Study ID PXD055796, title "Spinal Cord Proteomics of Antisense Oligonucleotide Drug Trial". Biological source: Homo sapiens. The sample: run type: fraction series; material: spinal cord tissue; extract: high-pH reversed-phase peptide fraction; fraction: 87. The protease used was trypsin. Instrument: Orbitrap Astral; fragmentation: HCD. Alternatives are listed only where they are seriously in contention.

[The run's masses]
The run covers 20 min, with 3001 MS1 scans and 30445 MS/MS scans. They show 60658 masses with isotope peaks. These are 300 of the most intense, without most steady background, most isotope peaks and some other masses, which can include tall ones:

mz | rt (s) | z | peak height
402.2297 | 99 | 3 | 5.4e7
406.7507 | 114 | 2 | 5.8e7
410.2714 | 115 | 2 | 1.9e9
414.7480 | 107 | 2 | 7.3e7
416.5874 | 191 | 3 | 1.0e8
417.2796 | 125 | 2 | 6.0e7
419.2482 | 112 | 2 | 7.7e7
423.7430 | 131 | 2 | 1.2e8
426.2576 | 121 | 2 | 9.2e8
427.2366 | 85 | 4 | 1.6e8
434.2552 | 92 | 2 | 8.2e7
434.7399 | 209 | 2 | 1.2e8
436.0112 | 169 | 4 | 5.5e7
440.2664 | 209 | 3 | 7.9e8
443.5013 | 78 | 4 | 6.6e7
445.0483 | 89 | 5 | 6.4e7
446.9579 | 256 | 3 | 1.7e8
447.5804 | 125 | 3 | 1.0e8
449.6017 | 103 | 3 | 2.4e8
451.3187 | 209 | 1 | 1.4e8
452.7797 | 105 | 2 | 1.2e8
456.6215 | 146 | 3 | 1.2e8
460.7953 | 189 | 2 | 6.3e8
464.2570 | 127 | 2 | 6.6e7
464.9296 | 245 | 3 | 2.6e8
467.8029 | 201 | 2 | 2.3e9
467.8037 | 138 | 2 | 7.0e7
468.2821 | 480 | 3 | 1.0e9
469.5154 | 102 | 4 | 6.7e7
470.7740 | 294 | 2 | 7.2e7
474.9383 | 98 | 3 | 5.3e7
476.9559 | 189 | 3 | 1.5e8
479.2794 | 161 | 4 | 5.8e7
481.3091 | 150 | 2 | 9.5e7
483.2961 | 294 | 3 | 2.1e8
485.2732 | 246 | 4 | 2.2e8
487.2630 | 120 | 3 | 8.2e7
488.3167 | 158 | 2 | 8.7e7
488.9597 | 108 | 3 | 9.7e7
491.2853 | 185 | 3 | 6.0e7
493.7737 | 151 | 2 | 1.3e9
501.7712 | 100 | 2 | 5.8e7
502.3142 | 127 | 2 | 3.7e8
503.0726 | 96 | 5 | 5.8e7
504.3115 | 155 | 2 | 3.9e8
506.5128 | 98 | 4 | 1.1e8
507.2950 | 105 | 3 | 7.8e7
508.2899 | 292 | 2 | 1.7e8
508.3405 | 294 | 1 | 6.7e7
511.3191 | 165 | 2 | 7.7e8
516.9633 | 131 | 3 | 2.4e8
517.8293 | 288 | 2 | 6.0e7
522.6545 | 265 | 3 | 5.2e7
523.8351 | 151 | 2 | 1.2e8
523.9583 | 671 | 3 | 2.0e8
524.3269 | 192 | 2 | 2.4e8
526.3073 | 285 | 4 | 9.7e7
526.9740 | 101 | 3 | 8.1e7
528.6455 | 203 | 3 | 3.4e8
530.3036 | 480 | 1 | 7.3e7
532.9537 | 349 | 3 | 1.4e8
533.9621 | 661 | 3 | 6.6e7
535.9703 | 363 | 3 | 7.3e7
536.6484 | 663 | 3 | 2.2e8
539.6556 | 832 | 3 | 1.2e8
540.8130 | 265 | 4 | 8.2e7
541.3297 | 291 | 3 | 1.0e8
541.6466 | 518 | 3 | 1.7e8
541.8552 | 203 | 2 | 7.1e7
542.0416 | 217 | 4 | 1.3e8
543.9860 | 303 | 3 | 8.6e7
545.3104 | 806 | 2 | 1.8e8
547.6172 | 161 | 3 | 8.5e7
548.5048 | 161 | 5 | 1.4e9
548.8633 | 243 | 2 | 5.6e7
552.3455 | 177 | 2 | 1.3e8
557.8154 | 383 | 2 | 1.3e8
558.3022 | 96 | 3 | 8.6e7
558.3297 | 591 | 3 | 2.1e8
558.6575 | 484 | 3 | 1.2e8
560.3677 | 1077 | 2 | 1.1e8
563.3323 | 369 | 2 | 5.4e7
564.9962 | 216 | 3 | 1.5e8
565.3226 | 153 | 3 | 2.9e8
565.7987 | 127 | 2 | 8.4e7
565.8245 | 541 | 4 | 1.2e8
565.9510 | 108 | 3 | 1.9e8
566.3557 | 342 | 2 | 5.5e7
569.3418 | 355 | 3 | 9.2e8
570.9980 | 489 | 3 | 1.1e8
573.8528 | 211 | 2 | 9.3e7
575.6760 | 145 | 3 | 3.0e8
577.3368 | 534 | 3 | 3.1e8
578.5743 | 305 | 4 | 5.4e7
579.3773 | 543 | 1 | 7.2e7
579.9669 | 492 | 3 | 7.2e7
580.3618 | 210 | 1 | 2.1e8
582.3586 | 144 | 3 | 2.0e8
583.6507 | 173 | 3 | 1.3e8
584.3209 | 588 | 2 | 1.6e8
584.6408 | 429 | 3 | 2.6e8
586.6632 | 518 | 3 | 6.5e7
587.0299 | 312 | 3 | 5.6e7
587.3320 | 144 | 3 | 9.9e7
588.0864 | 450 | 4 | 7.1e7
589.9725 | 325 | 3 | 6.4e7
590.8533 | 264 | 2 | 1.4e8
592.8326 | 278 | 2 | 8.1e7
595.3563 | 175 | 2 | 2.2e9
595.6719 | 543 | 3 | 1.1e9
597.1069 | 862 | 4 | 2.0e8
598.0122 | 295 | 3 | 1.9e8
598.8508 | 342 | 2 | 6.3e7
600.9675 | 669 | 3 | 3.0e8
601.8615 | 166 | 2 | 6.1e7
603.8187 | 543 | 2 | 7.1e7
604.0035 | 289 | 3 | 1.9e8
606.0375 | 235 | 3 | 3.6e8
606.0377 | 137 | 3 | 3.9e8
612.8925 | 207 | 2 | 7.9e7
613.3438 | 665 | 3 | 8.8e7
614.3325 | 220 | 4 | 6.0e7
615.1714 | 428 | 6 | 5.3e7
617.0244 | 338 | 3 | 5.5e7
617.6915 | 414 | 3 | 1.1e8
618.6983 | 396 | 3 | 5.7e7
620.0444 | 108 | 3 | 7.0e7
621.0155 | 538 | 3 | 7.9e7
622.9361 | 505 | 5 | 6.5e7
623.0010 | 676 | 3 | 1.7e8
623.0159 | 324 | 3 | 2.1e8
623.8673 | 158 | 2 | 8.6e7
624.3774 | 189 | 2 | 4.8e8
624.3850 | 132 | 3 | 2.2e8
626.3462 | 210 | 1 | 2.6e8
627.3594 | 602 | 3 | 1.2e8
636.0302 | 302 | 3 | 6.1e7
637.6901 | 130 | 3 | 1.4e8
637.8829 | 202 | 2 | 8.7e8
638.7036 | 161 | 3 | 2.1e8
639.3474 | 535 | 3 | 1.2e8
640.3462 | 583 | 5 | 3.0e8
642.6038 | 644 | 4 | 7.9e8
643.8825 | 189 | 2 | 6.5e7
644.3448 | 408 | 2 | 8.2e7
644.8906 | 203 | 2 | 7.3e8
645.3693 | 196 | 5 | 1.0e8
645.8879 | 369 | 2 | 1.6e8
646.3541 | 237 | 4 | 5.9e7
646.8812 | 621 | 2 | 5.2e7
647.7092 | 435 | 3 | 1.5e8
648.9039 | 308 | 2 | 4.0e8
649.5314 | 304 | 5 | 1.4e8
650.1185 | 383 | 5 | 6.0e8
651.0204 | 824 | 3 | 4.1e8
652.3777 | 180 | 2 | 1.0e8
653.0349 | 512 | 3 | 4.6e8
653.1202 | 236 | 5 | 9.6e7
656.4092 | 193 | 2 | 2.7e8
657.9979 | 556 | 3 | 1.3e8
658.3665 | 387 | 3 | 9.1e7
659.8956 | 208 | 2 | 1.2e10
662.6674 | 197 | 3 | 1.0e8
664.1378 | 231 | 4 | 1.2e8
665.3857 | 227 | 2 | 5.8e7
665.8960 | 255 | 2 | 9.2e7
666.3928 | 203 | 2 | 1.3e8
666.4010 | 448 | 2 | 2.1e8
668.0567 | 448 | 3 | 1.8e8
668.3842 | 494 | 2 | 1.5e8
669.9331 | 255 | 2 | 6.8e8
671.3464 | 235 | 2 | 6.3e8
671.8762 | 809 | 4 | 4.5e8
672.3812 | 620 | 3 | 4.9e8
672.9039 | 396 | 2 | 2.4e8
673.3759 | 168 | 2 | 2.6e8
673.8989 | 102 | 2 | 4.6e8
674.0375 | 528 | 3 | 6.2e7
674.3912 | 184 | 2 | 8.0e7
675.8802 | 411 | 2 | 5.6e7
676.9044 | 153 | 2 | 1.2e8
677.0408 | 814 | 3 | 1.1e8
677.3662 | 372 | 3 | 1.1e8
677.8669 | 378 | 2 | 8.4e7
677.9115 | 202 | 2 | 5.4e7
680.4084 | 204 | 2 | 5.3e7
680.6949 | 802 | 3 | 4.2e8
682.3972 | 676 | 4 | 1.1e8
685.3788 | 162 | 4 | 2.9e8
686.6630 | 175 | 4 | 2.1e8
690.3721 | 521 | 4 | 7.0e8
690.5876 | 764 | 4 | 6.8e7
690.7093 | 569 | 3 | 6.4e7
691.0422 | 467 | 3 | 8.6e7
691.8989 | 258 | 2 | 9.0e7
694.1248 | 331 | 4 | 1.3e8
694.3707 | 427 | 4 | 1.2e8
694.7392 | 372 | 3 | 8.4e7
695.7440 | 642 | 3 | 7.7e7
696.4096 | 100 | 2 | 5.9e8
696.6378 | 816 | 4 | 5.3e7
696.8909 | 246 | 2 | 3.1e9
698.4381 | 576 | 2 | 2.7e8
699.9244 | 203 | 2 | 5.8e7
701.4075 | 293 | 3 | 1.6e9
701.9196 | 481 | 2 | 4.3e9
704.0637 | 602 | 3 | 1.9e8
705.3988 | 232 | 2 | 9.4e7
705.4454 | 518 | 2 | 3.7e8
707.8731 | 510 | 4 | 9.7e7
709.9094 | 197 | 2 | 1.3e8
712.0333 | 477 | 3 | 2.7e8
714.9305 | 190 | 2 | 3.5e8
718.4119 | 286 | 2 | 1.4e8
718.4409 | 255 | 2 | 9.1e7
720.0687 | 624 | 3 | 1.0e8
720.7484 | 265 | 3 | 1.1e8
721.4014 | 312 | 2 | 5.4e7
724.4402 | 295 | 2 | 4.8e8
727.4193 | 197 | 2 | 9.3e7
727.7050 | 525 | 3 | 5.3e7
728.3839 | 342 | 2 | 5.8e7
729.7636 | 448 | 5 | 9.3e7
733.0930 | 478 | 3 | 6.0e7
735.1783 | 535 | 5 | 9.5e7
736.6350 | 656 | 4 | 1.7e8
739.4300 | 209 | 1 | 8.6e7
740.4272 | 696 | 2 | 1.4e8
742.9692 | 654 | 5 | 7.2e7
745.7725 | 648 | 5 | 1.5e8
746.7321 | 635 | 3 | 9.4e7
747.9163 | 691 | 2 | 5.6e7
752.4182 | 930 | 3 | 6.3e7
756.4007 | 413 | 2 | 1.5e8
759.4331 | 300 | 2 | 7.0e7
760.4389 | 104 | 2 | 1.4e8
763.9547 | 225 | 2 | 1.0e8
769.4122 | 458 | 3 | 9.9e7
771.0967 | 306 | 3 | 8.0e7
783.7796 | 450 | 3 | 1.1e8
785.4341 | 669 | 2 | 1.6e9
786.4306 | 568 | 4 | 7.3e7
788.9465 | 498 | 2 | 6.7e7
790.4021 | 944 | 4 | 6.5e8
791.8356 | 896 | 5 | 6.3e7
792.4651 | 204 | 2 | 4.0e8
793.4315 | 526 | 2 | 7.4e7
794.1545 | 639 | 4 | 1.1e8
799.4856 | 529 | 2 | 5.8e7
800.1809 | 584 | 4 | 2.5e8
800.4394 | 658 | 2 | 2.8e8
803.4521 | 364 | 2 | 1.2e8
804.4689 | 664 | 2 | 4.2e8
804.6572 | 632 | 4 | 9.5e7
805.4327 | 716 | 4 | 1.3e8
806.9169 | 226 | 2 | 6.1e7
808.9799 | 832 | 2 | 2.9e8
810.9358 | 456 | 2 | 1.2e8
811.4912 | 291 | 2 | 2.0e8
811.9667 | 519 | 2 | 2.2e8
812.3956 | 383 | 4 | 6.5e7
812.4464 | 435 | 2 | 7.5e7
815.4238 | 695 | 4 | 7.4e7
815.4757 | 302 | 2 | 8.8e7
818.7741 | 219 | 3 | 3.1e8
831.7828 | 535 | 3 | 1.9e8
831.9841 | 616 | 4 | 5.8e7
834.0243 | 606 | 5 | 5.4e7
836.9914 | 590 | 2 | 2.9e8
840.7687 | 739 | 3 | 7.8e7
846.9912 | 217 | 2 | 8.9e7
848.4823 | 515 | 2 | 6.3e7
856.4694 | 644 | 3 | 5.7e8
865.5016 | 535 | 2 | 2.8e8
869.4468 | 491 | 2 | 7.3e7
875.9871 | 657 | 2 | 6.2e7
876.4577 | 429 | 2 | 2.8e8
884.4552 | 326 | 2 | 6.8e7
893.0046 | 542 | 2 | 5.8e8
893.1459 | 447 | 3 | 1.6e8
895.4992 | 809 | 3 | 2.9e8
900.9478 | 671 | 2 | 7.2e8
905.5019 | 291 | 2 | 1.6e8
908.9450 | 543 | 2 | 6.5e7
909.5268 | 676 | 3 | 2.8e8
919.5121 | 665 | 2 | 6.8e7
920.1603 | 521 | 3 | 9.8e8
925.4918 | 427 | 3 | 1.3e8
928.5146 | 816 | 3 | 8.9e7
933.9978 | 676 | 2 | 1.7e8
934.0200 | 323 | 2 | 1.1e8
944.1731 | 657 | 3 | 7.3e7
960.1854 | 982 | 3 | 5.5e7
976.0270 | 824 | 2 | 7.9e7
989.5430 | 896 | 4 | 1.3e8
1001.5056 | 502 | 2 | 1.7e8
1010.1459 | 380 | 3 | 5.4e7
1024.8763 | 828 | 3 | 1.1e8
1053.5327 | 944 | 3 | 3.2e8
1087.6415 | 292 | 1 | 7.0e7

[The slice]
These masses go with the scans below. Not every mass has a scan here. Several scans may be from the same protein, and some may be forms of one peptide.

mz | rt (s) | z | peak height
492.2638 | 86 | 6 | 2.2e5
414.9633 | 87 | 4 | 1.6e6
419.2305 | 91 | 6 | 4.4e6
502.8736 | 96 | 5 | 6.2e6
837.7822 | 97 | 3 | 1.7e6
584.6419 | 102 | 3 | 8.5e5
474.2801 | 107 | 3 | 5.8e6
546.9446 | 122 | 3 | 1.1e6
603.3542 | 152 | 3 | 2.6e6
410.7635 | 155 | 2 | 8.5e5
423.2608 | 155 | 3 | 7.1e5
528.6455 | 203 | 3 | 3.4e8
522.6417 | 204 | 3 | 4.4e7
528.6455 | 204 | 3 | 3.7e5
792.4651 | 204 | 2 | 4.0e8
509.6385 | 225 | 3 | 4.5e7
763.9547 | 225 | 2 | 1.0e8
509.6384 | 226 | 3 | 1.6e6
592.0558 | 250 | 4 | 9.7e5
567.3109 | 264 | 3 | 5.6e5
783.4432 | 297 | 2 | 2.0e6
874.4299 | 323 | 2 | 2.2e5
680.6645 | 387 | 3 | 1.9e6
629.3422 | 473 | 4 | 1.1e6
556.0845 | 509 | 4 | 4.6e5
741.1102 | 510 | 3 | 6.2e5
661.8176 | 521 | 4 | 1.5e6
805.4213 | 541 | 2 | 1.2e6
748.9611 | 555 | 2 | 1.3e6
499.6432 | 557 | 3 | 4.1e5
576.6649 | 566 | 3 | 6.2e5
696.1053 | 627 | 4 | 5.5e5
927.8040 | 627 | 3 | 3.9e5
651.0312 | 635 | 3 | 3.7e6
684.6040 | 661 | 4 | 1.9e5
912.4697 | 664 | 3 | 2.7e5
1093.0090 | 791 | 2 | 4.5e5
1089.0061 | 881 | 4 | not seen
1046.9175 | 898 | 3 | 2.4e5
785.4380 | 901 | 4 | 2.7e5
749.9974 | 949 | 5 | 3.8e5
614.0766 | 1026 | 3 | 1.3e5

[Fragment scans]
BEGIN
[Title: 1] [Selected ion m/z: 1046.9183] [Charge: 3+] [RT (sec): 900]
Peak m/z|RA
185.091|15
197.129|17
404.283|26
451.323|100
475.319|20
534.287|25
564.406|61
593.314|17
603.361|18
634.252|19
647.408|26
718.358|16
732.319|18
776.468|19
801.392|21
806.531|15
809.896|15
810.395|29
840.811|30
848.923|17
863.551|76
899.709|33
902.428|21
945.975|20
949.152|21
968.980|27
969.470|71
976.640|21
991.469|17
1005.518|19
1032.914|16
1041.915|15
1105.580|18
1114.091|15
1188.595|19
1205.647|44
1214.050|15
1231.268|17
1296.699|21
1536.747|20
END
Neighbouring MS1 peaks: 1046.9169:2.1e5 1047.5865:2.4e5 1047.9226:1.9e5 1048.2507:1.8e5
Peak assignments: 451.323 = y(1), 564.406 = y(2), 806.531 = y(4), 863.551 = y(5), 976.640 = y(6), 404.283 = b(1), 475.319 = b(2), 647.408 = b(4), 1005.518 = b(7), 1205.647 = b(9), 1188.595 = b(9)-NH3
Leading candidate: (+304.21)-VATAQDDVTGDGTTSNVLIIGELLK(+304.21)
Match confidence: good
Competing matches: nothing close

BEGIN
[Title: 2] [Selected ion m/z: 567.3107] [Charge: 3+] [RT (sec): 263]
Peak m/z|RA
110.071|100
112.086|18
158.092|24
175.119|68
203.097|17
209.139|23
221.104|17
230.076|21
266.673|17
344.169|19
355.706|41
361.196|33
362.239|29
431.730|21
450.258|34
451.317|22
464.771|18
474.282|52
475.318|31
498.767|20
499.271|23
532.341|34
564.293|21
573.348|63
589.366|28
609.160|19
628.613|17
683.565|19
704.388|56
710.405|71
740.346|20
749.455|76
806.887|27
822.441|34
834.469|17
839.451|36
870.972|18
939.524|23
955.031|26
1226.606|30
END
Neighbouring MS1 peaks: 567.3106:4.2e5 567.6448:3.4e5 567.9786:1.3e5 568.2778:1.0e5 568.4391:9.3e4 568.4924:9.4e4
Peak assignments: 175.119 = y(1), 361.196 = y(2), 474.282 = y(3), 573.348 = y(4), 710.405 = y(5), 355.706 = y(5)++, 939.524 = y(7), 498.767 = y(8)++, 362.239 = b(1), 475.318 = b(2), 532.341 = b(3), 589.366 = b(4), 704.388 = b(5), 564.293 = b(9)++, 158.092 = y(1)-NH3, 344.169 = y(2)-NH3, 230.076 = int GGD, 110.071 = imm(H), 112.086 = imm(R-NH3), 499.271 = y(8)++ isotope
Leading candidate: (+304.21)-GIGGDGTQHVLWR
Match confidence: firm
Competing matches: nothing close

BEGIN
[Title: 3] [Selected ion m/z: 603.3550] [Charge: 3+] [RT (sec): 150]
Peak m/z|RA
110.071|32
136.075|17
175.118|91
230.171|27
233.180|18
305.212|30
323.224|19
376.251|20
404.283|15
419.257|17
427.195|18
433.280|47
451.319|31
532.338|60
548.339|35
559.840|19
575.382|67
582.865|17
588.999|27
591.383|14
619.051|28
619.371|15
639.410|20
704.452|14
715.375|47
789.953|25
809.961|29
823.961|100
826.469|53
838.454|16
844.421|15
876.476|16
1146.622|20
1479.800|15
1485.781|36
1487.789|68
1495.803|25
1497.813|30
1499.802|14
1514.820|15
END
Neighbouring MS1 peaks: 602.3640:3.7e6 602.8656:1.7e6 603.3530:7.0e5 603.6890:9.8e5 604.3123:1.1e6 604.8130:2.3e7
Peak assignments: 175.118 = y(1), 715.375 = y(7), 844.421 = y(8), 433.280 = b(1), 582.865 = b(5)++, 639.410 = b(6)++, 427.195 = y(4)-NH3
Leading candidate: (+304.21)-QK(+304.21)VEALSPGDR
Match confidence: firm
Competing matches: nothing close

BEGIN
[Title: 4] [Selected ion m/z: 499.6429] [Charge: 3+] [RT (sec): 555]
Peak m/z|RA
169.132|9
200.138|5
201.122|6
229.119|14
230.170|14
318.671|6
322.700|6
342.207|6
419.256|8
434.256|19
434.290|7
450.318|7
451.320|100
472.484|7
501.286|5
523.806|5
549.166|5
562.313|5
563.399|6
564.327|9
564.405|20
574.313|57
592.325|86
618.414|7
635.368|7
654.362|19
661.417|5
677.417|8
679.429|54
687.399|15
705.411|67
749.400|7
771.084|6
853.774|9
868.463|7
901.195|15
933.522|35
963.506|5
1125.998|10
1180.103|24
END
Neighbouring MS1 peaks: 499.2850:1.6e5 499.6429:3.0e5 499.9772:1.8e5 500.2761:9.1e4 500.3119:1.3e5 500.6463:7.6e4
Peak assignments: 451.320 = y(1), 564.405 = y(2), 679.429 = y(3), 434.256 = b(1), 592.325 = b(3), 705.411 = b(4), 933.522 = b(6), 434.290 = y(1)-NH3, 661.417 = y(3)-H2O, 574.313 = b(3)-H2O, 687.399 = b(4)-H2O, 564.327 = a(3), 677.417 = a(4), 201.122 = int SL, 229.119 = int LD
Leading candidate: (+304.21)-EASLLDLK(+304.21)
Match confidence: firm
Competing matches: nothing close

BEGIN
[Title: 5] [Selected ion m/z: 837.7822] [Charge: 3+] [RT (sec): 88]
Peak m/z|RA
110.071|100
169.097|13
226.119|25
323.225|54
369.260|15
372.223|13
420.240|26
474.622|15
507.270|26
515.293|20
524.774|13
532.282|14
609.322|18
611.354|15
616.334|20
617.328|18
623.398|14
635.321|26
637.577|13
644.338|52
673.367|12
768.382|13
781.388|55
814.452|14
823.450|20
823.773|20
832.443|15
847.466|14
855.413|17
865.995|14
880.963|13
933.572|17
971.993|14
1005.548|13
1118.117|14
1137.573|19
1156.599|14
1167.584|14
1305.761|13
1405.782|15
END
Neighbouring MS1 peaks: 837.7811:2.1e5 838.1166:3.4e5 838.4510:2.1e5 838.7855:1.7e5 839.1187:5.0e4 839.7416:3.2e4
Peak assignments: 933.572 = y(6), 1405.782 = y(10), 865.995 = y(13)++, 420.240 = b(1), 507.270 = b(2), 644.338 = b(3), 781.388 = b(4), 616.334 = a(3), 110.071 = imm(H)
Leading candidate: (+304.21)-DSHHPAR(+0.98)TAHYGSLPQK(+304.21)
Match confidence: speculative
Competing matches: nothing close

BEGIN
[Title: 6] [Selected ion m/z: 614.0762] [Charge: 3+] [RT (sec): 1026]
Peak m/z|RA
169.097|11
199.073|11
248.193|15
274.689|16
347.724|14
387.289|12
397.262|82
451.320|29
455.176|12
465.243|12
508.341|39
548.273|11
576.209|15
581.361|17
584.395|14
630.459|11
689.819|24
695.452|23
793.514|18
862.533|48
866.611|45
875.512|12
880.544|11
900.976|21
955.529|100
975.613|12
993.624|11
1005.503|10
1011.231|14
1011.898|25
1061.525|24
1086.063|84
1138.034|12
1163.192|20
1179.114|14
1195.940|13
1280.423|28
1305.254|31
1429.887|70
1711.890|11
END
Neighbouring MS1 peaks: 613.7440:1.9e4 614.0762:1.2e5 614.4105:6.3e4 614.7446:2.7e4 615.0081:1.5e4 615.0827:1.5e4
Peak assignments: 451.320 = y(1), 508.341 = y(2), 581.361 = b(2), 793.514 = b(4), 880.544 = b(5), 993.624 = b(6), 862.533 = b(5)-H2O, 975.613 = b(6)-H2O
Leading candidate: (+304.21)-YILVSLILLGK(+304.21)
Match confidence: firm
Competing matches: nothing close

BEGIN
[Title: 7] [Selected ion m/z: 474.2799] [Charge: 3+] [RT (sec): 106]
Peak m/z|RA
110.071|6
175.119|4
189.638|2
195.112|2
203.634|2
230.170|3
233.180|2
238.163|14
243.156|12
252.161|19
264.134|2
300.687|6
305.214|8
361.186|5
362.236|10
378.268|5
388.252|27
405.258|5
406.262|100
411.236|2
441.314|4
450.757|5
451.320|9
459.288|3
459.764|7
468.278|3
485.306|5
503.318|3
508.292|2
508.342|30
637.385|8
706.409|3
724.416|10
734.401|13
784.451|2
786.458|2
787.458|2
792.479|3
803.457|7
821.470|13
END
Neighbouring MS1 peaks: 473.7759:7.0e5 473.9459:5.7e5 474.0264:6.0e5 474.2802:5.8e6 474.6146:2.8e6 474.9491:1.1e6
Peak assignments: 451.320 = y(1), 508.342 = y(2), 637.385 = y(3), 724.416 = y(4), 821.470 = y(5), 411.236 = y(5)++, 459.764 = y(6)++, 508.292 = y(7)++, 406.262 = b(1), 503.318 = b(2), 784.451 = b(5), 706.409 = y(4)-H2O, 803.457 = y(5)-H2O, 450.757 = y(6)-H2O++, 485.306 = b(2)-H2O, 378.268 = a(1), 468.278 = prec-H2O+++, 195.112 = int PP, 305.214 = cleaved tag
Leading candidate: (+304.21)-TPPPSQ(+0.98)GK(+304.21)
Match confidence: firm
Competing matches: nothing close

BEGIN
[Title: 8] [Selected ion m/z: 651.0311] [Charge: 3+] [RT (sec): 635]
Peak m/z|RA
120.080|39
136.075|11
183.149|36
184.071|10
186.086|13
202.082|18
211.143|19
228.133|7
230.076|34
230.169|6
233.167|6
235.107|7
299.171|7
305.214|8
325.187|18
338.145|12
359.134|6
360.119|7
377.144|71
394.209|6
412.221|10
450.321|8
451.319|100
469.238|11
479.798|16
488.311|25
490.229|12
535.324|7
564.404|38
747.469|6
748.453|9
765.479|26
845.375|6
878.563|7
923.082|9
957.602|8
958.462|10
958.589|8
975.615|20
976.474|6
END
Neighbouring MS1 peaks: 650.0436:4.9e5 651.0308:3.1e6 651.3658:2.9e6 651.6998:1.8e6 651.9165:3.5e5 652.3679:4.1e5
Peak assignments: 451.319 = y(1), 564.404 = y(2), 765.479 = y(4), 878.563 = y(5), 975.615 = y(6), 488.311 = y(6)++, 230.076 = b(2), 377.144 = b(3), 490.229 = b(4), 976.474 = b(9), 747.469 = y(4)-H2O, 748.453 = y(4)-NH3, 957.602 = y(6)-H2O, 958.589 = y(6)-NH3, 479.798 = y(6)-NH3++, 359.134 = b(3)-H2O, 360.119 = b(3)-NH3, 845.375 = b(8)-H2O, 958.462 = b(9)-H2O, 202.082 = a(2), 183.149 = int IP-CO, 186.086 = int GQ, 211.143 = int IP, 228.133 = int LN, 299.171 = int IGQ, 325.187 = int PLN, 412.221 = int PLNS, 120.080 = imm(F), 305.214 = cleaved tag
Leading candidate: NDFIGQSTIPLNSLK(+304.21)
Match confidence: firm
Competing matches: nothing close

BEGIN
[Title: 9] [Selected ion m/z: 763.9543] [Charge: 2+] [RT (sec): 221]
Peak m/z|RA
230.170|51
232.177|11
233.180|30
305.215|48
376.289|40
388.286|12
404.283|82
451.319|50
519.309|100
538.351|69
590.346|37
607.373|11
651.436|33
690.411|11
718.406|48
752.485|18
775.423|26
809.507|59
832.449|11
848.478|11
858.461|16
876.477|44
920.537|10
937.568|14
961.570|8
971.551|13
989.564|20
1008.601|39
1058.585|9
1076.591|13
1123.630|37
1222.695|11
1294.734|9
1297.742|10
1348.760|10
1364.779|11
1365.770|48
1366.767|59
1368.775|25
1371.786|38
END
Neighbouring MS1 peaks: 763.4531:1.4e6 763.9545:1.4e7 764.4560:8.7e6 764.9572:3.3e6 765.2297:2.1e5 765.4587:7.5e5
Peak assignments: 451.319 = y(1), 538.351 = y(2), 651.436 = y(3), 752.485 = y(4), 809.507 = y(5), 937.568 = y(6), 1008.601 = y(7), 1123.630 = y(8), 404.283 = b(1), 519.309 = b(2), 590.346 = b(3), 718.406 = b(4), 775.423 = b(5), 876.477 = b(6), 989.564 = b(7), 1076.591 = b(8), 920.537 = y(6)-NH3, 858.461 = b(6)-H2O, 971.551 = b(7)-H2O, 1058.585 = b(8)-H2O, 376.289 = a(1), 690.411 = a(4), 848.478 = a(6), 961.570 = a(7), 305.215 = cleaved tag
Leading candidate: (+304.21)-VDAQGTLSK(+304.21)
Match confidence: firm
Competing matches: nothing close

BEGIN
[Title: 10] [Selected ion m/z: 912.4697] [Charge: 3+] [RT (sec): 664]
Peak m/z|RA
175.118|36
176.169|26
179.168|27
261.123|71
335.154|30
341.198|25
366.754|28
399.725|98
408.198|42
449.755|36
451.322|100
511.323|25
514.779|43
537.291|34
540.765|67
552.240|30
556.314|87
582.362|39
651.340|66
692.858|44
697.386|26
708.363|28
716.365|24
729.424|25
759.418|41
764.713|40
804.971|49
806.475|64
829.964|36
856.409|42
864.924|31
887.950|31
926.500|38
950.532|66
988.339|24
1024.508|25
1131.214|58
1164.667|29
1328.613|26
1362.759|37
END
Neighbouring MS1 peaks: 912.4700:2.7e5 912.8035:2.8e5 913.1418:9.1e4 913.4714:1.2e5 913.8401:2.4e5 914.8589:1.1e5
Peak assignments: 451.322 = y(1), 582.362 = y(2), 729.424 = y(3), 556.314 = b(2), 399.725 = b(4)++, 926.500 = b(5), 537.291 = b(6)++, 651.340 = b(8)++, 692.858 = b(9)-H2O++, 864.924 = b(12)-H2O++
Leading candidate: (+304.21)-NHIEQFLDTNETPYFMK(+304.21)
Match confidence: firm
Competing matches: nothing close

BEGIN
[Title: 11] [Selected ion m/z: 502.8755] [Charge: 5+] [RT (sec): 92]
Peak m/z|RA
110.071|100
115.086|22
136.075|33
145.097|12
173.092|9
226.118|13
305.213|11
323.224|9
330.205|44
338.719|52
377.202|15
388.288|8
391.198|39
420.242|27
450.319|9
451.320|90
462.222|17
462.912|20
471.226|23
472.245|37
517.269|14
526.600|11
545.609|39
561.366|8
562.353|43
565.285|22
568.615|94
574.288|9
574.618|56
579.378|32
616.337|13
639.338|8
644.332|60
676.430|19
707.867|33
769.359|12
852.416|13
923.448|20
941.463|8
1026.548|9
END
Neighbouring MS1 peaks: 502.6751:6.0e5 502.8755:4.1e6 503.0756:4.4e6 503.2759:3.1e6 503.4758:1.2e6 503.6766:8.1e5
Peak assignments: 451.320 = y(1), 579.378 = y(2), 676.430 = y(3), 338.719 = y(3)++, 420.242 = b(1), 644.332 = b(3), 391.198 = b(4)++, 639.338 = b(9)++, 707.867 = b(10)++, 472.245 = b(10)+++, 526.600 = b(11)+++, 545.609 = b(12)+++, 574.618 = b(13)+++, 561.366 = y(2)-H2O, 562.353 = y(2)-NH3, 330.205 = y(3)-NH3++, 852.416 = b(13)-H2O++, 616.337 = a(3), 145.097 = int TA-CO, 173.092 = int TA, 226.118 = int PQ, 110.071 = imm(H), 136.075 = imm(Y), 305.213 = cleaved tag
Leading candidate: (+304.21)-DSHHPARTAHYGSLPQK(+304.21)
Match confidence: firm
Competing matches: nothing close

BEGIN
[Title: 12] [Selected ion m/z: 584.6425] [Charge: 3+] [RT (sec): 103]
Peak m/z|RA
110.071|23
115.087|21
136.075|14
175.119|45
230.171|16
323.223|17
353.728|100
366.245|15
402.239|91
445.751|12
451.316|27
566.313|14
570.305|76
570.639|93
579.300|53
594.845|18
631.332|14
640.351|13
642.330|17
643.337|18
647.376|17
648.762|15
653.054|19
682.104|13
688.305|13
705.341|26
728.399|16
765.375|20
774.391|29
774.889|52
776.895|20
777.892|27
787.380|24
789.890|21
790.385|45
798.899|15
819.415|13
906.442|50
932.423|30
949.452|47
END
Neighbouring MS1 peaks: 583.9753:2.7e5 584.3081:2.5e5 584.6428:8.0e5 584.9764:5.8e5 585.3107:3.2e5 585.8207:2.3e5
Peak assignments: 175.119 = y(1), 705.341 = y(7), 402.239 = b(5)++, 445.751 = b(6)++, 688.305 = y(7)-NH3
Leading candidate: (+304.21)-LGGRDSRSGSPMAR picked at isotope +1
Match confidence: tentative
Competing matches: nothing close

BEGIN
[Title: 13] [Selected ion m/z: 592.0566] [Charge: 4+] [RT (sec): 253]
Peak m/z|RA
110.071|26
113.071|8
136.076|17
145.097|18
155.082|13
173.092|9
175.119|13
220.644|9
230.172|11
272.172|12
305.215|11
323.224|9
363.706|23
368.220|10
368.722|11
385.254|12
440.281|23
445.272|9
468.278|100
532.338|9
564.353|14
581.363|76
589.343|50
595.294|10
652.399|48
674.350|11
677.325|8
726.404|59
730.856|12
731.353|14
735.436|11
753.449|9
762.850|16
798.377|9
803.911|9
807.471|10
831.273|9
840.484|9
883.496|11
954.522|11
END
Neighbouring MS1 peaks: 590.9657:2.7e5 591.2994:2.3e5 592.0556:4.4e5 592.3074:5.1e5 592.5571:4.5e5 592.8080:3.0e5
Peak assignments: 175.119 = y(1), 272.172 = y(2), 385.254 = y(3), 589.343 = y(5), 726.404 = y(6), 363.706 = y(6)++, 883.496 = y(7), 954.522 = y(8), 677.325 = y(11)++, 468.278 = b(1), 581.363 = b(2), 652.399 = b(3), 753.449 = b(4), 595.294 = y(10)-NH3++, 762.850 = y(13)-NH3++, 798.377 = y(14)-NH3++, 735.436 = b(4)-H2O, 440.281 = a(1), 145.097 = int AT-CO, 155.082 = int AT-H2O, 173.092 = int AT, 110.071 = imm(H), 136.076 = imm(Y), 305.215 = cleaved tag
Leading candidate: (+304.21)-YLATASTM(+15.99)DHAR(+0.98)HGFLPR
Match confidence: good
Competing matches: nothing close

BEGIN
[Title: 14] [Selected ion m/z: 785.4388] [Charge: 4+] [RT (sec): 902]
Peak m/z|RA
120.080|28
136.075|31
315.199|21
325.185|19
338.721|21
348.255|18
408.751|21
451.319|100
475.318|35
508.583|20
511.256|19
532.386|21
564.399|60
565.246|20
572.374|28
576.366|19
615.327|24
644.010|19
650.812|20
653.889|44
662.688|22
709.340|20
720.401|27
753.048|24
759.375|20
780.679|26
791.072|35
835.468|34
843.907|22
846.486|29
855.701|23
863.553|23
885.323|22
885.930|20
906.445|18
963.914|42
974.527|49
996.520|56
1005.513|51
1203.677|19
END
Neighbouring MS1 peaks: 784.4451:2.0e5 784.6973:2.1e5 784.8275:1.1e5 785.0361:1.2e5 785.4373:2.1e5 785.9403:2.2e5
Same neutral mass as scan 1, at another charge and at about the same time. Recurring here: scan 1's b(2), b(7), y(1), y(2) and y(5).
Peak assignments: 451.319 = y(1), 564.399 = y(2), 863.553 = y(5), 475.318 = b(2), 576.366 = b(3), 1005.513 = b(7)
Leading candidate: (+304.21)-VATAQDDVTGDGTTSNVLIIGELLK(+304.21)
Match confidence: good
Competing matches: nothing close

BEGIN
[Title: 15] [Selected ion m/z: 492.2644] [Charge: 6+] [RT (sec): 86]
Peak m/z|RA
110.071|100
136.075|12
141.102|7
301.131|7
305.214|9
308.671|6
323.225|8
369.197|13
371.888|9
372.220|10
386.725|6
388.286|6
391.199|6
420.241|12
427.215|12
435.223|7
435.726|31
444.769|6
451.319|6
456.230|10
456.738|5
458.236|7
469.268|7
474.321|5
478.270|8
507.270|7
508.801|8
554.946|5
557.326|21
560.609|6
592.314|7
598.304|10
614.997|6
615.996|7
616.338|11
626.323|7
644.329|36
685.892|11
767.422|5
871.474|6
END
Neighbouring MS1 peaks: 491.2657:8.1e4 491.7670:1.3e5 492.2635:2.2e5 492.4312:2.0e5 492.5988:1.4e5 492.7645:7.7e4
Compared with scan 11, this peptide measures about 438.20 Da heavier. Shared peaks include scan 11's b(1), b(3) and b(4)++.
Peak assignments: 369.197 = y(3), 456.230 = y(4), 444.769 = y(5)++, 508.801 = y(6)++, 557.326 = y(7)++, 371.888 = y(7)+++, 685.892 = y(10)++, 767.422 = y(11)++, 871.474 = y(13)++, 614.997 = y(14)+++, 420.241 = b(1), 507.270 = b(2), 644.329 = b(3), 391.199 = b(4)++, 626.323 = b(3)-H2O, 616.338 = a(3), 301.131 = int HY, 110.071 = imm(H), 136.075 = imm(Y), 305.214 = cleaved tag, 372.220 = y(7)+++ isotope
Leading candidate: (+304.21)-DSHHPAR(+0.98)TAHYGSLPQK(+304.21)SHGR
Match confidence: fair
Competing matches: (+304.21)-DSHHPARTAHYGSLPQK(+304.21)SHGR picked at isotope +1 - speculative

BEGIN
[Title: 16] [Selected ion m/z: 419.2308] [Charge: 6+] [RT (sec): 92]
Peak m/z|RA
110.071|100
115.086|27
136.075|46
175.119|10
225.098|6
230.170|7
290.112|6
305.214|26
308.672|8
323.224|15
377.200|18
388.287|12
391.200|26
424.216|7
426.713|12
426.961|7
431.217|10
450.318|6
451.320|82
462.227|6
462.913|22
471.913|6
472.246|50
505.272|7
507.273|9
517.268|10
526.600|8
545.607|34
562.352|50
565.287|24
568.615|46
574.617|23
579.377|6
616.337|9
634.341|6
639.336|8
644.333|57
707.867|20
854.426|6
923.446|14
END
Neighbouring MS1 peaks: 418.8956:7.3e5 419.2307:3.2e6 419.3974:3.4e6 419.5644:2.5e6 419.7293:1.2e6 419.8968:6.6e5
Same neutral mass as scan 11, at another charge and at about the same time. The peaks in common include scan 11's b(9)++, b(10)++, b(10)+++, b(11)+++, b(12)+++, b(13)+++, y(1) and y(2).
Peak assignments: 451.320 = y(1), 579.377 = y(2), 507.273 = b(2), 644.333 = b(3), 391.200 = b(4)++, 639.336 = b(9)++, 707.867 = b(10)++, 472.246 = b(10)+++, 526.600 = b(11)+++, 545.607 = b(12)+++, 574.617 = b(13)+++, 562.352 = y(2)-NH3, 616.337 = a(3), 225.098 = int SH, 634.341 = int PARTAH, 110.071 = imm(H), 136.075 = imm(Y), 305.214 = cleaved tag
Leading candidate: (+304.21)-DSHHPARTAHYGSLPQK(+304.21)
Match confidence: firm
Competing matches: nothing close

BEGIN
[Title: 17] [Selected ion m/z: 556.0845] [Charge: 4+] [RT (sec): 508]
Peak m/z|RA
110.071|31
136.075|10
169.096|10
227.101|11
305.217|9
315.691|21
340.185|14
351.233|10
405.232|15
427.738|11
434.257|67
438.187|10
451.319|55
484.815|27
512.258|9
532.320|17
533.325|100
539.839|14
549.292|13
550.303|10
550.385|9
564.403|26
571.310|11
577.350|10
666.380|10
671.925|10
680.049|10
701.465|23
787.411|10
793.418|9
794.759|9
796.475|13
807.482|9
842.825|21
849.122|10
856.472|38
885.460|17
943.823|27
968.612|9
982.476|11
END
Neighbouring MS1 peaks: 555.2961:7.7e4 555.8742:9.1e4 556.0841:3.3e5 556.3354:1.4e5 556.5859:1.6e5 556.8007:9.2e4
Peak assignments: 451.319 = y(1), 564.403 = y(2), 701.465 = y(3), 351.233 = y(3)++, 968.612 = y(6), 484.815 = y(6)++, 577.350 = y(8)++, 796.475 = y(12)++, 434.257 = b(1), 533.325 = b(2), 856.472 = b(5), 169.096 = int PA, 227.101 = int PE, 340.185 = int PEL, 110.071 = imm(H), 305.217 = cleaved tag
Leading candidate: (+304.21)-EVPPELVGQPAVHLK(+304.21)
Match confidence: firm
Competing matches: nothing close

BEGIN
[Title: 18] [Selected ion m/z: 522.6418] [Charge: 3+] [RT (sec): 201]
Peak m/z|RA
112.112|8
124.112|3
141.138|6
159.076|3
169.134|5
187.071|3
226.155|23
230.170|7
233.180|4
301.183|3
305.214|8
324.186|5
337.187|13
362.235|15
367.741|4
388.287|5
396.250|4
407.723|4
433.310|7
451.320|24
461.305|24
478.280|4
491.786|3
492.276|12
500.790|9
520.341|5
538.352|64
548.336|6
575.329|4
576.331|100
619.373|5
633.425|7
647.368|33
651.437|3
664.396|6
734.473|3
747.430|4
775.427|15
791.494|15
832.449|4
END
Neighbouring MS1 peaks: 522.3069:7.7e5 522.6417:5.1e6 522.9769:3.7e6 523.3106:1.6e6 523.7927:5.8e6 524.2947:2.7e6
Relative to scan 9, this peptide measures about 39.01 Da heavier. Shared peaks include that scan's y(1), y(2) and y(3). Shifted by that mass: scan 9's y(4) to 791.494 (y(5) here).
Peak assignments: 451.320 = y(1), 538.352 = y(2), 651.437 = y(3), 734.473 = y(4), 367.741 = y(4)++, 791.494 = y(5), 396.250 = y(5)++, 362.235 = b(1), 461.305 = b(2), 576.331 = b(3), 647.368 = b(4), 775.427 = b(5), 832.449 = b(6), 520.341 = y(2)-H2O, 633.425 = y(3)-H2O, 433.310 = a(2), 548.336 = a(3), 619.373 = a(4), 747.430 = a(5), 159.076 = int DA-CO, 187.071 = int DA, 305.214 = cleaved tag
Leading candidate: (+304.21)-GVDAQGT(-18.01)LSK(+304.21)
Match confidence: good
Competing matches: nothing close

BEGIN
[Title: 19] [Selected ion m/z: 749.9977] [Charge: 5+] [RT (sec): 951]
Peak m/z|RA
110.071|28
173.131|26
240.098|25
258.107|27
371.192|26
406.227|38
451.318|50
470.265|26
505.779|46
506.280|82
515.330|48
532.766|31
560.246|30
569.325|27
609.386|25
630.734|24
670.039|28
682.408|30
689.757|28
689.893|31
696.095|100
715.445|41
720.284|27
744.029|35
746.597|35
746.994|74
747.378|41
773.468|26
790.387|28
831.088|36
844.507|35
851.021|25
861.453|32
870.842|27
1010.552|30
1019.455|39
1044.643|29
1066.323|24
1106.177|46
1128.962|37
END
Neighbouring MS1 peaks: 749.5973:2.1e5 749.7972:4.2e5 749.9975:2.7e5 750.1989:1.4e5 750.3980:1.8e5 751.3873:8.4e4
Peak assignments: 515.330 = y(4), 715.445 = y(6), 569.325 = b(2), 682.408 = b(3), 1010.552 = b(6), 110.071 = imm(H)
Leading candidate: (+304.21)-YTLEQALLSASQEIEMHADNPAAIQTVVLQR picked at isotope +2
Match confidence: tentative
Competing matches: nothing close

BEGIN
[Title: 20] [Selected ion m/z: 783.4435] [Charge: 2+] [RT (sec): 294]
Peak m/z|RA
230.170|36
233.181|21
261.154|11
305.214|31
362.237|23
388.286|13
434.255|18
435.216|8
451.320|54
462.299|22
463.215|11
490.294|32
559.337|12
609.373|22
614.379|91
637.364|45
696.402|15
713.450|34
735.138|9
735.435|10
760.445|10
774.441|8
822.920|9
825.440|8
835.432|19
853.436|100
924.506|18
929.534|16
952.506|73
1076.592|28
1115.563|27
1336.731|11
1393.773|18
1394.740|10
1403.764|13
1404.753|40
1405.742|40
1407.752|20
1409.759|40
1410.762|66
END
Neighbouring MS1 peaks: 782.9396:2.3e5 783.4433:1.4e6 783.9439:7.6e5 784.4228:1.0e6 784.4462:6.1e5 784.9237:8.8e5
Peak assignments: 451.320 = y(1), 614.379 = y(2), 713.450 = y(3), 929.534 = y(5), 1076.592 = y(6), 362.237 = b(1), 490.294 = b(2), 637.364 = b(3), 853.436 = b(5), 952.506 = b(6), 1115.563 = b(7), 835.432 = b(5)-H2O, 462.299 = a(2), 609.373 = a(3), 825.440 = a(5), 924.506 = a(6), 774.441 = prec-H2O++, 463.215 = int FSEV, 305.214 = cleaved tag
Leading candidate: (+304.21)-GQFSEVYK(+304.21)
Match confidence: firm
Competing matches: nothing close

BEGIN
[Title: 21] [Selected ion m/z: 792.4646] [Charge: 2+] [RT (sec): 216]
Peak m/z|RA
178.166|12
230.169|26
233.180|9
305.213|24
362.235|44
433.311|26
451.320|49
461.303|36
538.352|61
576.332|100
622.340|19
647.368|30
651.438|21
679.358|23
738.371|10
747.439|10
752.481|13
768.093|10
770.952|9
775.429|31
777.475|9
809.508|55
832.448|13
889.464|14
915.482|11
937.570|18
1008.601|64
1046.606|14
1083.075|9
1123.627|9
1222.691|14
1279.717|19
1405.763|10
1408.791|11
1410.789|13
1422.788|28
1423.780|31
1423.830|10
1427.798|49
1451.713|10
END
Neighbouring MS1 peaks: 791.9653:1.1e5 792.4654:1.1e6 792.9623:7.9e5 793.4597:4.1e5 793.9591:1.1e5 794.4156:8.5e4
Compared with scan 18, this peptide measures about 18.01 Da heavier. Recurring here: that scan's b(2), b(3), b(4), b(5), b(6), y(1), y(2) and y(3). Shifted by that mass: scan 18's y(4) to 752.481, y(5) to 809.508.
Peak assignments: 451.320 = y(1), 538.352 = y(2), 651.438 = y(3), 752.481 = y(4), 809.508 = y(5), 937.570 = y(6), 1008.601 = y(7), 1123.627 = y(8), 1222.691 = y(9), 362.235 = b(1), 461.303 = b(2), 576.332 = b(3), 647.368 = b(4), 775.429 = b(5), 832.448 = b(6), 915.482 = b(7)-H2O, 433.311 = a(2), 305.213 = cleaved tag
Leading candidate: (+304.21)-GVDAQGTLSK(+304.21)
Match confidence: firm
Competing matches: nothing close

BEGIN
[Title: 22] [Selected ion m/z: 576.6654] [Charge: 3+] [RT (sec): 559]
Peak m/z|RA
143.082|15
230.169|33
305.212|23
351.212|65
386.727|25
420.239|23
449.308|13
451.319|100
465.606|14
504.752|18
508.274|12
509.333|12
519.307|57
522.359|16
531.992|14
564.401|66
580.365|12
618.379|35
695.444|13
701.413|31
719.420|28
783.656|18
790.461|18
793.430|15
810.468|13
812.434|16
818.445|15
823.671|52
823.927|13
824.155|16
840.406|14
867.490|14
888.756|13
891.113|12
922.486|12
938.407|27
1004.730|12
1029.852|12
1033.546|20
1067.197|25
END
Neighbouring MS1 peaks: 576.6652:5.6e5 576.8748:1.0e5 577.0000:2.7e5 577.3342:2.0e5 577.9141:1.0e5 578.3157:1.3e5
Peak assignments: 451.319 = y(1), 564.401 = y(2), 695.444 = y(3), 810.468 = y(4), 867.490 = y(5), 420.239 = b(1), 519.307 = b(2), 618.379 = b(3), 719.420 = b(4), 790.461 = b(5), 1033.546 = b(8), 701.413 = b(4)-H2O, 143.082 = int AA, 305.212 = cleaved tag
Leading candidate: (+304.21)-DVVTAAGDMLK(+304.21)
Match confidence: firm
Competing matches: nothing close

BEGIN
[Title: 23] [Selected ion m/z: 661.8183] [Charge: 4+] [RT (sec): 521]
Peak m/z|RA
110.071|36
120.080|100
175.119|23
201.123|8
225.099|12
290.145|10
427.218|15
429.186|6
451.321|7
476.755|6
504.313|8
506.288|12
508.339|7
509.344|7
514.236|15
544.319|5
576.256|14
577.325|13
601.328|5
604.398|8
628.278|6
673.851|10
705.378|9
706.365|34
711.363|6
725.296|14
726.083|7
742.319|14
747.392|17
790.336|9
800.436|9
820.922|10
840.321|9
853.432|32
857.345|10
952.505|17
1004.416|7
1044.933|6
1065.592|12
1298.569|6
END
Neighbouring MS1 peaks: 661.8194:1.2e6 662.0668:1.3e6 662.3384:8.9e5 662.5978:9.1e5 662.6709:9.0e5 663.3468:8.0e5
Peak assignments: 175.119 = y(1), 290.145 = y(2), 514.236 = y(4), 628.278 = y(5), 742.319 = y(6), 857.345 = y(7), 1004.416 = y(8), 1298.569 = y(10), 790.336 = y(13)++, 506.288 = b(2), 577.325 = b(3), 706.365 = b(4), 853.432 = b(5), 952.505 = b(6), 1065.592 = b(7), 673.851 = b(10)++, 747.392 = b(11)++, 820.922 = b(12)++, 725.296 = y(6)-NH3, 840.321 = y(7)-NH3, 225.099 = int HS, 429.186 = int HSGF, 110.071 = imm(H), 120.080 = imm(F)
Leading candidate: (+304.21)-SNAEFVIHSGFFFDNNSHDR
Match confidence: firm
Competing matches: nothing close

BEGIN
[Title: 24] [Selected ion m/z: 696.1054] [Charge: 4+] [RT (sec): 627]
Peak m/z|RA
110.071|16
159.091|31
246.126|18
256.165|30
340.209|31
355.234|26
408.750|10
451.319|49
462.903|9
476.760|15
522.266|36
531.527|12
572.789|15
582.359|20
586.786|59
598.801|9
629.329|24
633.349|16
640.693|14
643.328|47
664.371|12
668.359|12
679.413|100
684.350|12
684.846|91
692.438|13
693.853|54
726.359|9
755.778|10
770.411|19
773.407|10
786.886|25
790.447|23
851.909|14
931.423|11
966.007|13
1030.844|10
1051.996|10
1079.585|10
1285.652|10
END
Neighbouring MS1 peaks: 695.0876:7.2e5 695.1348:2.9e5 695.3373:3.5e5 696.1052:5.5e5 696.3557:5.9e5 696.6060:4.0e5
Peak assignments: 451.319 = y(1), 582.359 = y(2), 679.413 = y(3), 340.209 = y(3)++, 633.349 = b(3), 770.411 = b(4), 522.266 = b(6)++, 586.786 = b(7)++, 1285.652 = b(8), 643.328 = b(8)++, 693.853 = b(9)++, 786.886 = b(10)++, 931.423 = b(12)++, 1051.996 = b(14)++, 790.447 = y(4)-NH3, 684.846 = b(9)-H2O++, 110.071 = imm(H), 159.091 = imm(W)
Leading candidate: (+304.21)-VNDHIC(+57.02)EITWEC(+57.02)LQPMK(+304.21)
Match confidence: firm
Competing matches: nothing close

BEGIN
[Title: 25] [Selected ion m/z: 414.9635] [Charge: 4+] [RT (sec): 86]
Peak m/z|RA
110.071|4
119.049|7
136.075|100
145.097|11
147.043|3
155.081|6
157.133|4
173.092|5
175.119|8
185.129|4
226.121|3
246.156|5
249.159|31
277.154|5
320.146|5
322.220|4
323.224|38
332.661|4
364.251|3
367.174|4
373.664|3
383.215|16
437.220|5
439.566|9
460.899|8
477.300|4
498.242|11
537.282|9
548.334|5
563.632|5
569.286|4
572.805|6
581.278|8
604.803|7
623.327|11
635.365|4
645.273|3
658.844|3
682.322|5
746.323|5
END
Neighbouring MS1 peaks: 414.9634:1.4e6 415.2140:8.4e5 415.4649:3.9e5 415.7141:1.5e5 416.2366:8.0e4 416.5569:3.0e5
Peak assignments: 175.119 = y(1), 246.156 = y(2), 383.215 = y(3), 498.242 = y(4), 645.273 = y(5), 746.323 = y(6), 373.664 = y(6)++, 581.278 = y(5)-CH4SO, 682.322 = y(6)-CH4SO, 145.097 = int AT-CO, 155.081 = int AT-H2O, 157.133 = int LA-CO, 173.092 = int AT, 185.129 = int LA, 110.071 = imm(H), 136.075 = imm(Y)
Leading candidate: (+304.21)-YLATASTM(+15.99)DHAR
Match confidence: firm
Competing matches: nothing close

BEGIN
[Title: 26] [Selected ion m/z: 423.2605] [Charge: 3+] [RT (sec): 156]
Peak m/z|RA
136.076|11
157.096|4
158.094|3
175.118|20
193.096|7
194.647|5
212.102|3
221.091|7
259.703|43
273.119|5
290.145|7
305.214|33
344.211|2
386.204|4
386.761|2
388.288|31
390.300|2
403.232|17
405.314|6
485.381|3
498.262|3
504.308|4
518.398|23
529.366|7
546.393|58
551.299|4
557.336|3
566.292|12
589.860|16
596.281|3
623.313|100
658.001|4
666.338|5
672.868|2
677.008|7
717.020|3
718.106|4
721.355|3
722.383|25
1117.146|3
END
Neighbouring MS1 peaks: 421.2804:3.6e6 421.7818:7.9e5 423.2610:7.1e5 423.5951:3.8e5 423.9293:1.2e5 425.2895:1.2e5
Peak assignments: 175.118 = y(1), 290.145 = y(2), 403.232 = y(3), 566.292 = y(4), 623.313 = y(5), 722.383 = y(6), 546.393 = b(2), 158.094 = y(1)-NH3, 273.119 = y(2)-NH3, 386.204 = y(3)-NH3, 529.366 = b(2)-NH3, 405.314 = a(1), 518.398 = a(2), 157.096 = int VG, 193.096 = int GY-CO, 221.091 = int GY, 136.076 = imm(Y), 305.214 = cleaved tag
Leading candidate: K(+304.21)LVGYLDR
Match confidence: good
Competing matches: (+304.21)-KLVGYLDR - speculative

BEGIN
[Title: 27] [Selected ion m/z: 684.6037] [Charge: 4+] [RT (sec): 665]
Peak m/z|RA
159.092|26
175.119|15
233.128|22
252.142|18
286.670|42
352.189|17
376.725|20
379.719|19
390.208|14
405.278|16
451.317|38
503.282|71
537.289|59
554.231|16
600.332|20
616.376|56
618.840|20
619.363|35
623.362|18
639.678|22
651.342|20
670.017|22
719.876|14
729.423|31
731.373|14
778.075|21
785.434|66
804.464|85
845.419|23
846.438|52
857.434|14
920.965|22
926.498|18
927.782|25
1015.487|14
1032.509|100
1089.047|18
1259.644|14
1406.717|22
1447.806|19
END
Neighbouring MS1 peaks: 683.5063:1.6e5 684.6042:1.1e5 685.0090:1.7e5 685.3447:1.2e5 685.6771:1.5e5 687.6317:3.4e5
The same neutral mass as scan 10, in a different charge state and at about the same time. Recurring here: scan 10's b(5), b(6)++, b(8)++, y(1) and y(3).
Peak assignments: 451.317 = y(1), 729.423 = y(3), 926.498 = b(5), 537.289 = b(6)++, 651.342 = b(8)++
Leading candidate: (+304.21)-NHIEQFLDTNETPYFMK(+304.21)
Match confidence: fair
Competing matches: nothing close

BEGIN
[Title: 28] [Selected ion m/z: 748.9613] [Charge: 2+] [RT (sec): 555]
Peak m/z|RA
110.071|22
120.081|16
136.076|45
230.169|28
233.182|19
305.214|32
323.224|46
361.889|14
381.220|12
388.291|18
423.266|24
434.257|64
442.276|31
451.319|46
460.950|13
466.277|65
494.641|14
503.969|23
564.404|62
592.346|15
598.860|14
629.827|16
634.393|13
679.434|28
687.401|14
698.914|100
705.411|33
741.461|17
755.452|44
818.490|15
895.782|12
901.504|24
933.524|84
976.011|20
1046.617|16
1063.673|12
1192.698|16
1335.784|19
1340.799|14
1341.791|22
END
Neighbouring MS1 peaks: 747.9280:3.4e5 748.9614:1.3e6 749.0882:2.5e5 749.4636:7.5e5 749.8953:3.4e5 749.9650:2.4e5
Same neutral mass as scan 4, in a different charge state and at about the same time. Shared peaks include that scan's b(1), b(4), b(6), y(1), y(2) and y(3).
Peak assignments: 451.319 = y(1), 564.404 = y(2), 679.434 = y(3), 1063.673 = y(7), 434.257 = b(1), 705.411 = b(4), 818.490 = b(5), 933.524 = b(6), 1046.617 = b(7), 687.401 = b(4)-H2O, 305.214 = cleaved tag
Leading candidate: (+304.21)-EASLLDLK(+304.21)
Match confidence: firm
Competing matches: nothing close

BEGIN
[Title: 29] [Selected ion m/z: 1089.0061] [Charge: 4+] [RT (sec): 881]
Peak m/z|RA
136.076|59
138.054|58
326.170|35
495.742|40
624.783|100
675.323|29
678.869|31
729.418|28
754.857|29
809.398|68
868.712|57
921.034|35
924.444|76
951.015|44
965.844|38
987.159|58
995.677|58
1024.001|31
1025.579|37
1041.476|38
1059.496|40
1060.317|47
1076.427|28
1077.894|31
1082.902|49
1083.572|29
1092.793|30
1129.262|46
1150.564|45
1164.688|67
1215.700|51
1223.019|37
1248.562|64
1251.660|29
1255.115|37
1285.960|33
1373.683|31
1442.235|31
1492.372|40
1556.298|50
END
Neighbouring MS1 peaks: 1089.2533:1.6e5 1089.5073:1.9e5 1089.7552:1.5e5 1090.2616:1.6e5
Peak assignments: 1248.562 = y(11), 624.783 = y(11)++, 675.323 = y(12)++, 809.398 = b(5), 1059.496 = b(7), 1041.476 = b(7)-H2O, 326.170 = int PVE, 136.076 = imm(Y)
Leading candidate: (+304.21)-TDSSNYSPVEMWNGGC(+57.02)QIVALNFQTPGPEMDVYQGR picked at isotope +1
Match confidence: tentative
Competing matches: nothing close

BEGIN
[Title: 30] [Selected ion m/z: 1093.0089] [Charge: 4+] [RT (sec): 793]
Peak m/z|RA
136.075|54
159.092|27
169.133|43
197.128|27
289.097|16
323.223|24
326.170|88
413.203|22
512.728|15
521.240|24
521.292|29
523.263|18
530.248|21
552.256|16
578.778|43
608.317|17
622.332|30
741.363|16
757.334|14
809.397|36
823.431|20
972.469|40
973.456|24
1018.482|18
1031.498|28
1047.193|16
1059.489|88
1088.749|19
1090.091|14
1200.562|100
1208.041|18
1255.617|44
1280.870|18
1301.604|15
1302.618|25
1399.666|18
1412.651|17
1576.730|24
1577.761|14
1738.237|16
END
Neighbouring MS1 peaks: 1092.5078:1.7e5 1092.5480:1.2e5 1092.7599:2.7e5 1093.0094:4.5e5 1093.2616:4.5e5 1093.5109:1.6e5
Peak assignments: 523.263 = y(4), 622.332 = y(5), 521.292 = b(2), 608.317 = b(3), 809.397 = b(5), 972.469 = b(6), 1059.489 = b(7), 1255.617 = b(9), 1031.498 = a(7), 326.170 = int PVE, 413.203 = int SPVE, 757.334 = int PVEMWN, 136.075 = imm(Y), 159.092 = imm(W)
Leading candidate: (+304.21)-TDSSNYSPVEMWNGGC(+57.02)QIVALNFQTP(+15.99)GPEMDVYQGR picked at isotope +1
Match confidence: speculative
Competing matches: (+304.21)-TDSSNYSPVEMWNGGC(+57.02)QIVALNFQTPGPEM(+15.99)DVYQGR picked at isotope +1 - speculative; (+304.21)-TDSSNYSPVEM(+15.99)WNGGC(+57.02)QIVALNFQTPGPEMDVYQGR picked at isotope +1 - speculative

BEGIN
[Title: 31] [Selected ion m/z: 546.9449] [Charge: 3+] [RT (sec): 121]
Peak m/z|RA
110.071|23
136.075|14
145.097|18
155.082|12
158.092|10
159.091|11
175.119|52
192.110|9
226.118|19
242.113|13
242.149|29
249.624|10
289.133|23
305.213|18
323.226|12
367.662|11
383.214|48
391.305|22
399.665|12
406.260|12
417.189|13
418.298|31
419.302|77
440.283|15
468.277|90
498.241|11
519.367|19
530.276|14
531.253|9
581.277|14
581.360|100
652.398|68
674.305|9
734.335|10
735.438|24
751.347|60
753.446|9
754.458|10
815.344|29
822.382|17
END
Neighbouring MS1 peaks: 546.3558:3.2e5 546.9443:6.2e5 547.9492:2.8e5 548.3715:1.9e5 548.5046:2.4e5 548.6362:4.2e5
Peak assignments: 175.119 = y(1), 383.214 = y(3), 192.110 = y(3)++, 498.241 = y(4), 249.624 = y(4)++, 815.344 = y(7), 468.277 = b(1), 581.360 = b(2), 652.398 = b(3), 753.446 = b(4), 158.092 = y(1)-NH3, 581.277 = y(5)-CH4SO, 751.347 = y(7)-CH4SO, 399.665 = y(7)-NH3++, 822.382 = y(8)-CH4SO, 735.438 = b(4)-H2O, 440.283 = a(1), 242.113 = int AST(-18.01), 110.071 = imm(H), 136.075 = imm(Y), 305.213 = cleaved tag
Leading candidate: (+304.21)-YLATAST(-18.01)M(+15.99)DHAR
Match confidence: tentative
Competing matches: (+304.21)-YLATAS(-18.01)TM(+15.99)DHAR - tentative

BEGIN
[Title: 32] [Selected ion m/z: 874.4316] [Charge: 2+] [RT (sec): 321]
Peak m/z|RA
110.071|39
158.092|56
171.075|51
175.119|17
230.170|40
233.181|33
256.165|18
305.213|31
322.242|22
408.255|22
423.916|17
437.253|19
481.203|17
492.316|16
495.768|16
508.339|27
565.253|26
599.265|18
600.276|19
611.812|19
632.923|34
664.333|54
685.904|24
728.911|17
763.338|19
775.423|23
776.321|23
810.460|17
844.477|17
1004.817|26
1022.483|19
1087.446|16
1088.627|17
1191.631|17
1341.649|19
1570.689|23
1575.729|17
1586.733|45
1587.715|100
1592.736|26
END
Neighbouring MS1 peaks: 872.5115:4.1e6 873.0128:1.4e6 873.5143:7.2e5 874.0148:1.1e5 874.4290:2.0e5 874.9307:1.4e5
Peak assignments: 175.119 = y(1), 664.333 = b(3), 158.092 = y(1)-NH3, 437.253 = a(1), 305.213 = cleaved tag
Leading candidate: (+304.21)-C(+57.02)AQPTNGMVYFR
Match confidence: tentative
Competing matches: nothing close

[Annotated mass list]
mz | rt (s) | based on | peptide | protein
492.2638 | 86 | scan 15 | (+304.21)-DSHHPAR(+0.98)TAHYGSLPQK(+304.21)SHGR (uncertain) | MBP
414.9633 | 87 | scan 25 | (+304.21)-YLATASTM(+15.99)DHAR | MBP
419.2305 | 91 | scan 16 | (+304.21)-DSHHPARTAHYGSLPQK(+304.21) | MBP
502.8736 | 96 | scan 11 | (+304.21)-DSHHPARTAHYGSLPQK(+304.21) | MBP
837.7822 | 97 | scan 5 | (+304.21)-DSHHPAR(+0.98)TAHYGSLPQK(+304.21) (only a guess) | MBP, if the peptide is right
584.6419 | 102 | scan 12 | (+304.21)-LGGRDSRSGSPMAR picked at isotope +1 (only a guess) | MBP, if the peptide is right
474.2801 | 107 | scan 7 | (+304.21)-TPPPSQ(+0.98)GK(+304.21) | MBP
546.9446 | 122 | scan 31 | (+304.21)-YLATAST(-18.01)M(+15.99)DHAR (site uncertain) | MBP
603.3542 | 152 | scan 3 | (+304.21)-QK(+304.21)VEALSPGDR | PITRM1
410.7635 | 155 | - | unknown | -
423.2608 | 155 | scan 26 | K(+304.21)LVGYLDR (site uncertain) | PSAP
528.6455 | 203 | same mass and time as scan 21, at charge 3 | (+304.21)-GVDAQGTLSK(+304.21) | MBP
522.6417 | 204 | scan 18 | (+304.21)-GVDAQGT(-18.01)LSK(+304.21) | MBP
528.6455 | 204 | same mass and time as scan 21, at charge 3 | (+304.21)-GVDAQGTLSK(+304.21) | MBP
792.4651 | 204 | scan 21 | (+304.21)-GVDAQGTLSK(+304.21) | MBP
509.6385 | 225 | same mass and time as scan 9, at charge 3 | (+304.21)-VDAQGTLSK(+304.21) | MBP
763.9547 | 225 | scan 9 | (+304.21)-VDAQGTLSK(+304.21) | MBP
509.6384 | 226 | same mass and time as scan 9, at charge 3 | (+304.21)-VDAQGTLSK(+304.21) | MBP
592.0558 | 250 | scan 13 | (+304.21)-YLATASTM(+15.99)DHAR(+0.98)HGFLPR | MBP
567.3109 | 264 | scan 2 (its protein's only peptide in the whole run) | (+304.21)-GIGGDGTQHVLWR | PAFAH1B3 (rests on one peptide)
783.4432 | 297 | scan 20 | (+304.21)-GQFSEVYK(+304.21) | NEK6
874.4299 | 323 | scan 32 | (+304.21)-C(+57.02)AQPTNGMVYFR (only a guess) | PITRM1, if the peptide is right
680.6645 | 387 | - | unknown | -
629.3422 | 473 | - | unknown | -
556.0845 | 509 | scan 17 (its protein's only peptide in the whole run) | (+304.21)-EVPPELVGQPAVHLK(+304.21) | CAPN1 (rests on one peptide)
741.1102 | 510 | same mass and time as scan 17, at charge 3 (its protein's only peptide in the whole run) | (+304.21)-EVPPELVGQPAVHLK(+304.21) | CAPN1 (rests on one peptide)
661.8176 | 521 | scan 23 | (+304.21)-SNAEFVIHSGFFFDNNSHDR | SETD3
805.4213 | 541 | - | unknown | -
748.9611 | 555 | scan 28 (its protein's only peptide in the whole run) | (+304.21)-EASLLDLK(+304.21) | ERC1 (rests on one peptide)
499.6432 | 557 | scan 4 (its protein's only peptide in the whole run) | (+304.21)-EASLLDLK(+304.21) | ERC1 (rests on one peptide)
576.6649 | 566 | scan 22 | (+304.21)-DVVTAAGDMLK(+304.21) | PSAP
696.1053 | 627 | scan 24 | (+304.21)-VNDHIC(+57.02)EITWEC(+57.02)LQPMK(+304.21) | FNDC3A
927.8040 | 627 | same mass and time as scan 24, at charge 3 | (+304.21)-VNDHIC(+57.02)EITWEC(+57.02)LQPMK(+304.21) | FNDC3A
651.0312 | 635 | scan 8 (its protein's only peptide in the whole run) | NDFIGQSTIPLNSLK(+304.21) | PLCD1 (rests on one peptide)
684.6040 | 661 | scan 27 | (+304.21)-NHIEQFLDTNETPYFMK(+304.21) (uncertain) | XRCC5, if the peptide is right
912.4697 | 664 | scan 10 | (+304.21)-NHIEQFLDTNETPYFMK(+304.21) | XRCC5
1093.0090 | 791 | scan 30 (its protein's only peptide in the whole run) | (+304.21)-TDSSNYSPVEMWNGGC(+57.02)QIVALNFQTP(+15.99)GPEMDVYQGR picked at isotope +1 (only a guess) | PLCD1, if the peptide is right (rests on one peptide)
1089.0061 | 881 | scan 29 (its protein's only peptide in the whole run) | (+304.21)-TDSSNYSPVEMWNGGC(+57.02)QIVALNFQTPGPEMDVYQGR picked at isotope +1 (uncertain) | PLCD1, if the peptide is right (rests on one peptide)
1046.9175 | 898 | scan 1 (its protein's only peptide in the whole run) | (+304.21)-VATAQDDVTGDGTTSNVLIIGELLK(+304.21) | CCT6B (rests on one peptide)
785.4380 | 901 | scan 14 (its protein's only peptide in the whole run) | (+304.21)-VATAQDDVTGDGTTSNVLIIGELLK(+304.21) | CCT6B (rests on one peptide)
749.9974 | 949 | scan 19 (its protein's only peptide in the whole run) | (+304.21)-YTLEQALLSASQEIEMHADNPAAIQTVVLQR picked at isotope +2 (uncertain) | PLEKHA5, if the peptide is right (rests on one peptide)
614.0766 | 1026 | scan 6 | (+304.21)-YILVSLILLGK(+304.21) | COPS3

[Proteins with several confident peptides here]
- Scans 7, 9, 11, 13, 15, 16, 18, 21, 25 and 31: 7 peptides of Myelin basic protein (MBP, P02686). These scans cover residues 148-165, 193-213, 232-239 and 277-286 of its 304 residues. Scans 5 and 12 may belong here too.
- Scans 22 and 26: 2 peptides of Prosaposin (PSAP, P07602). These scans cover residues 68-78 and 414-421 of its 524 residues.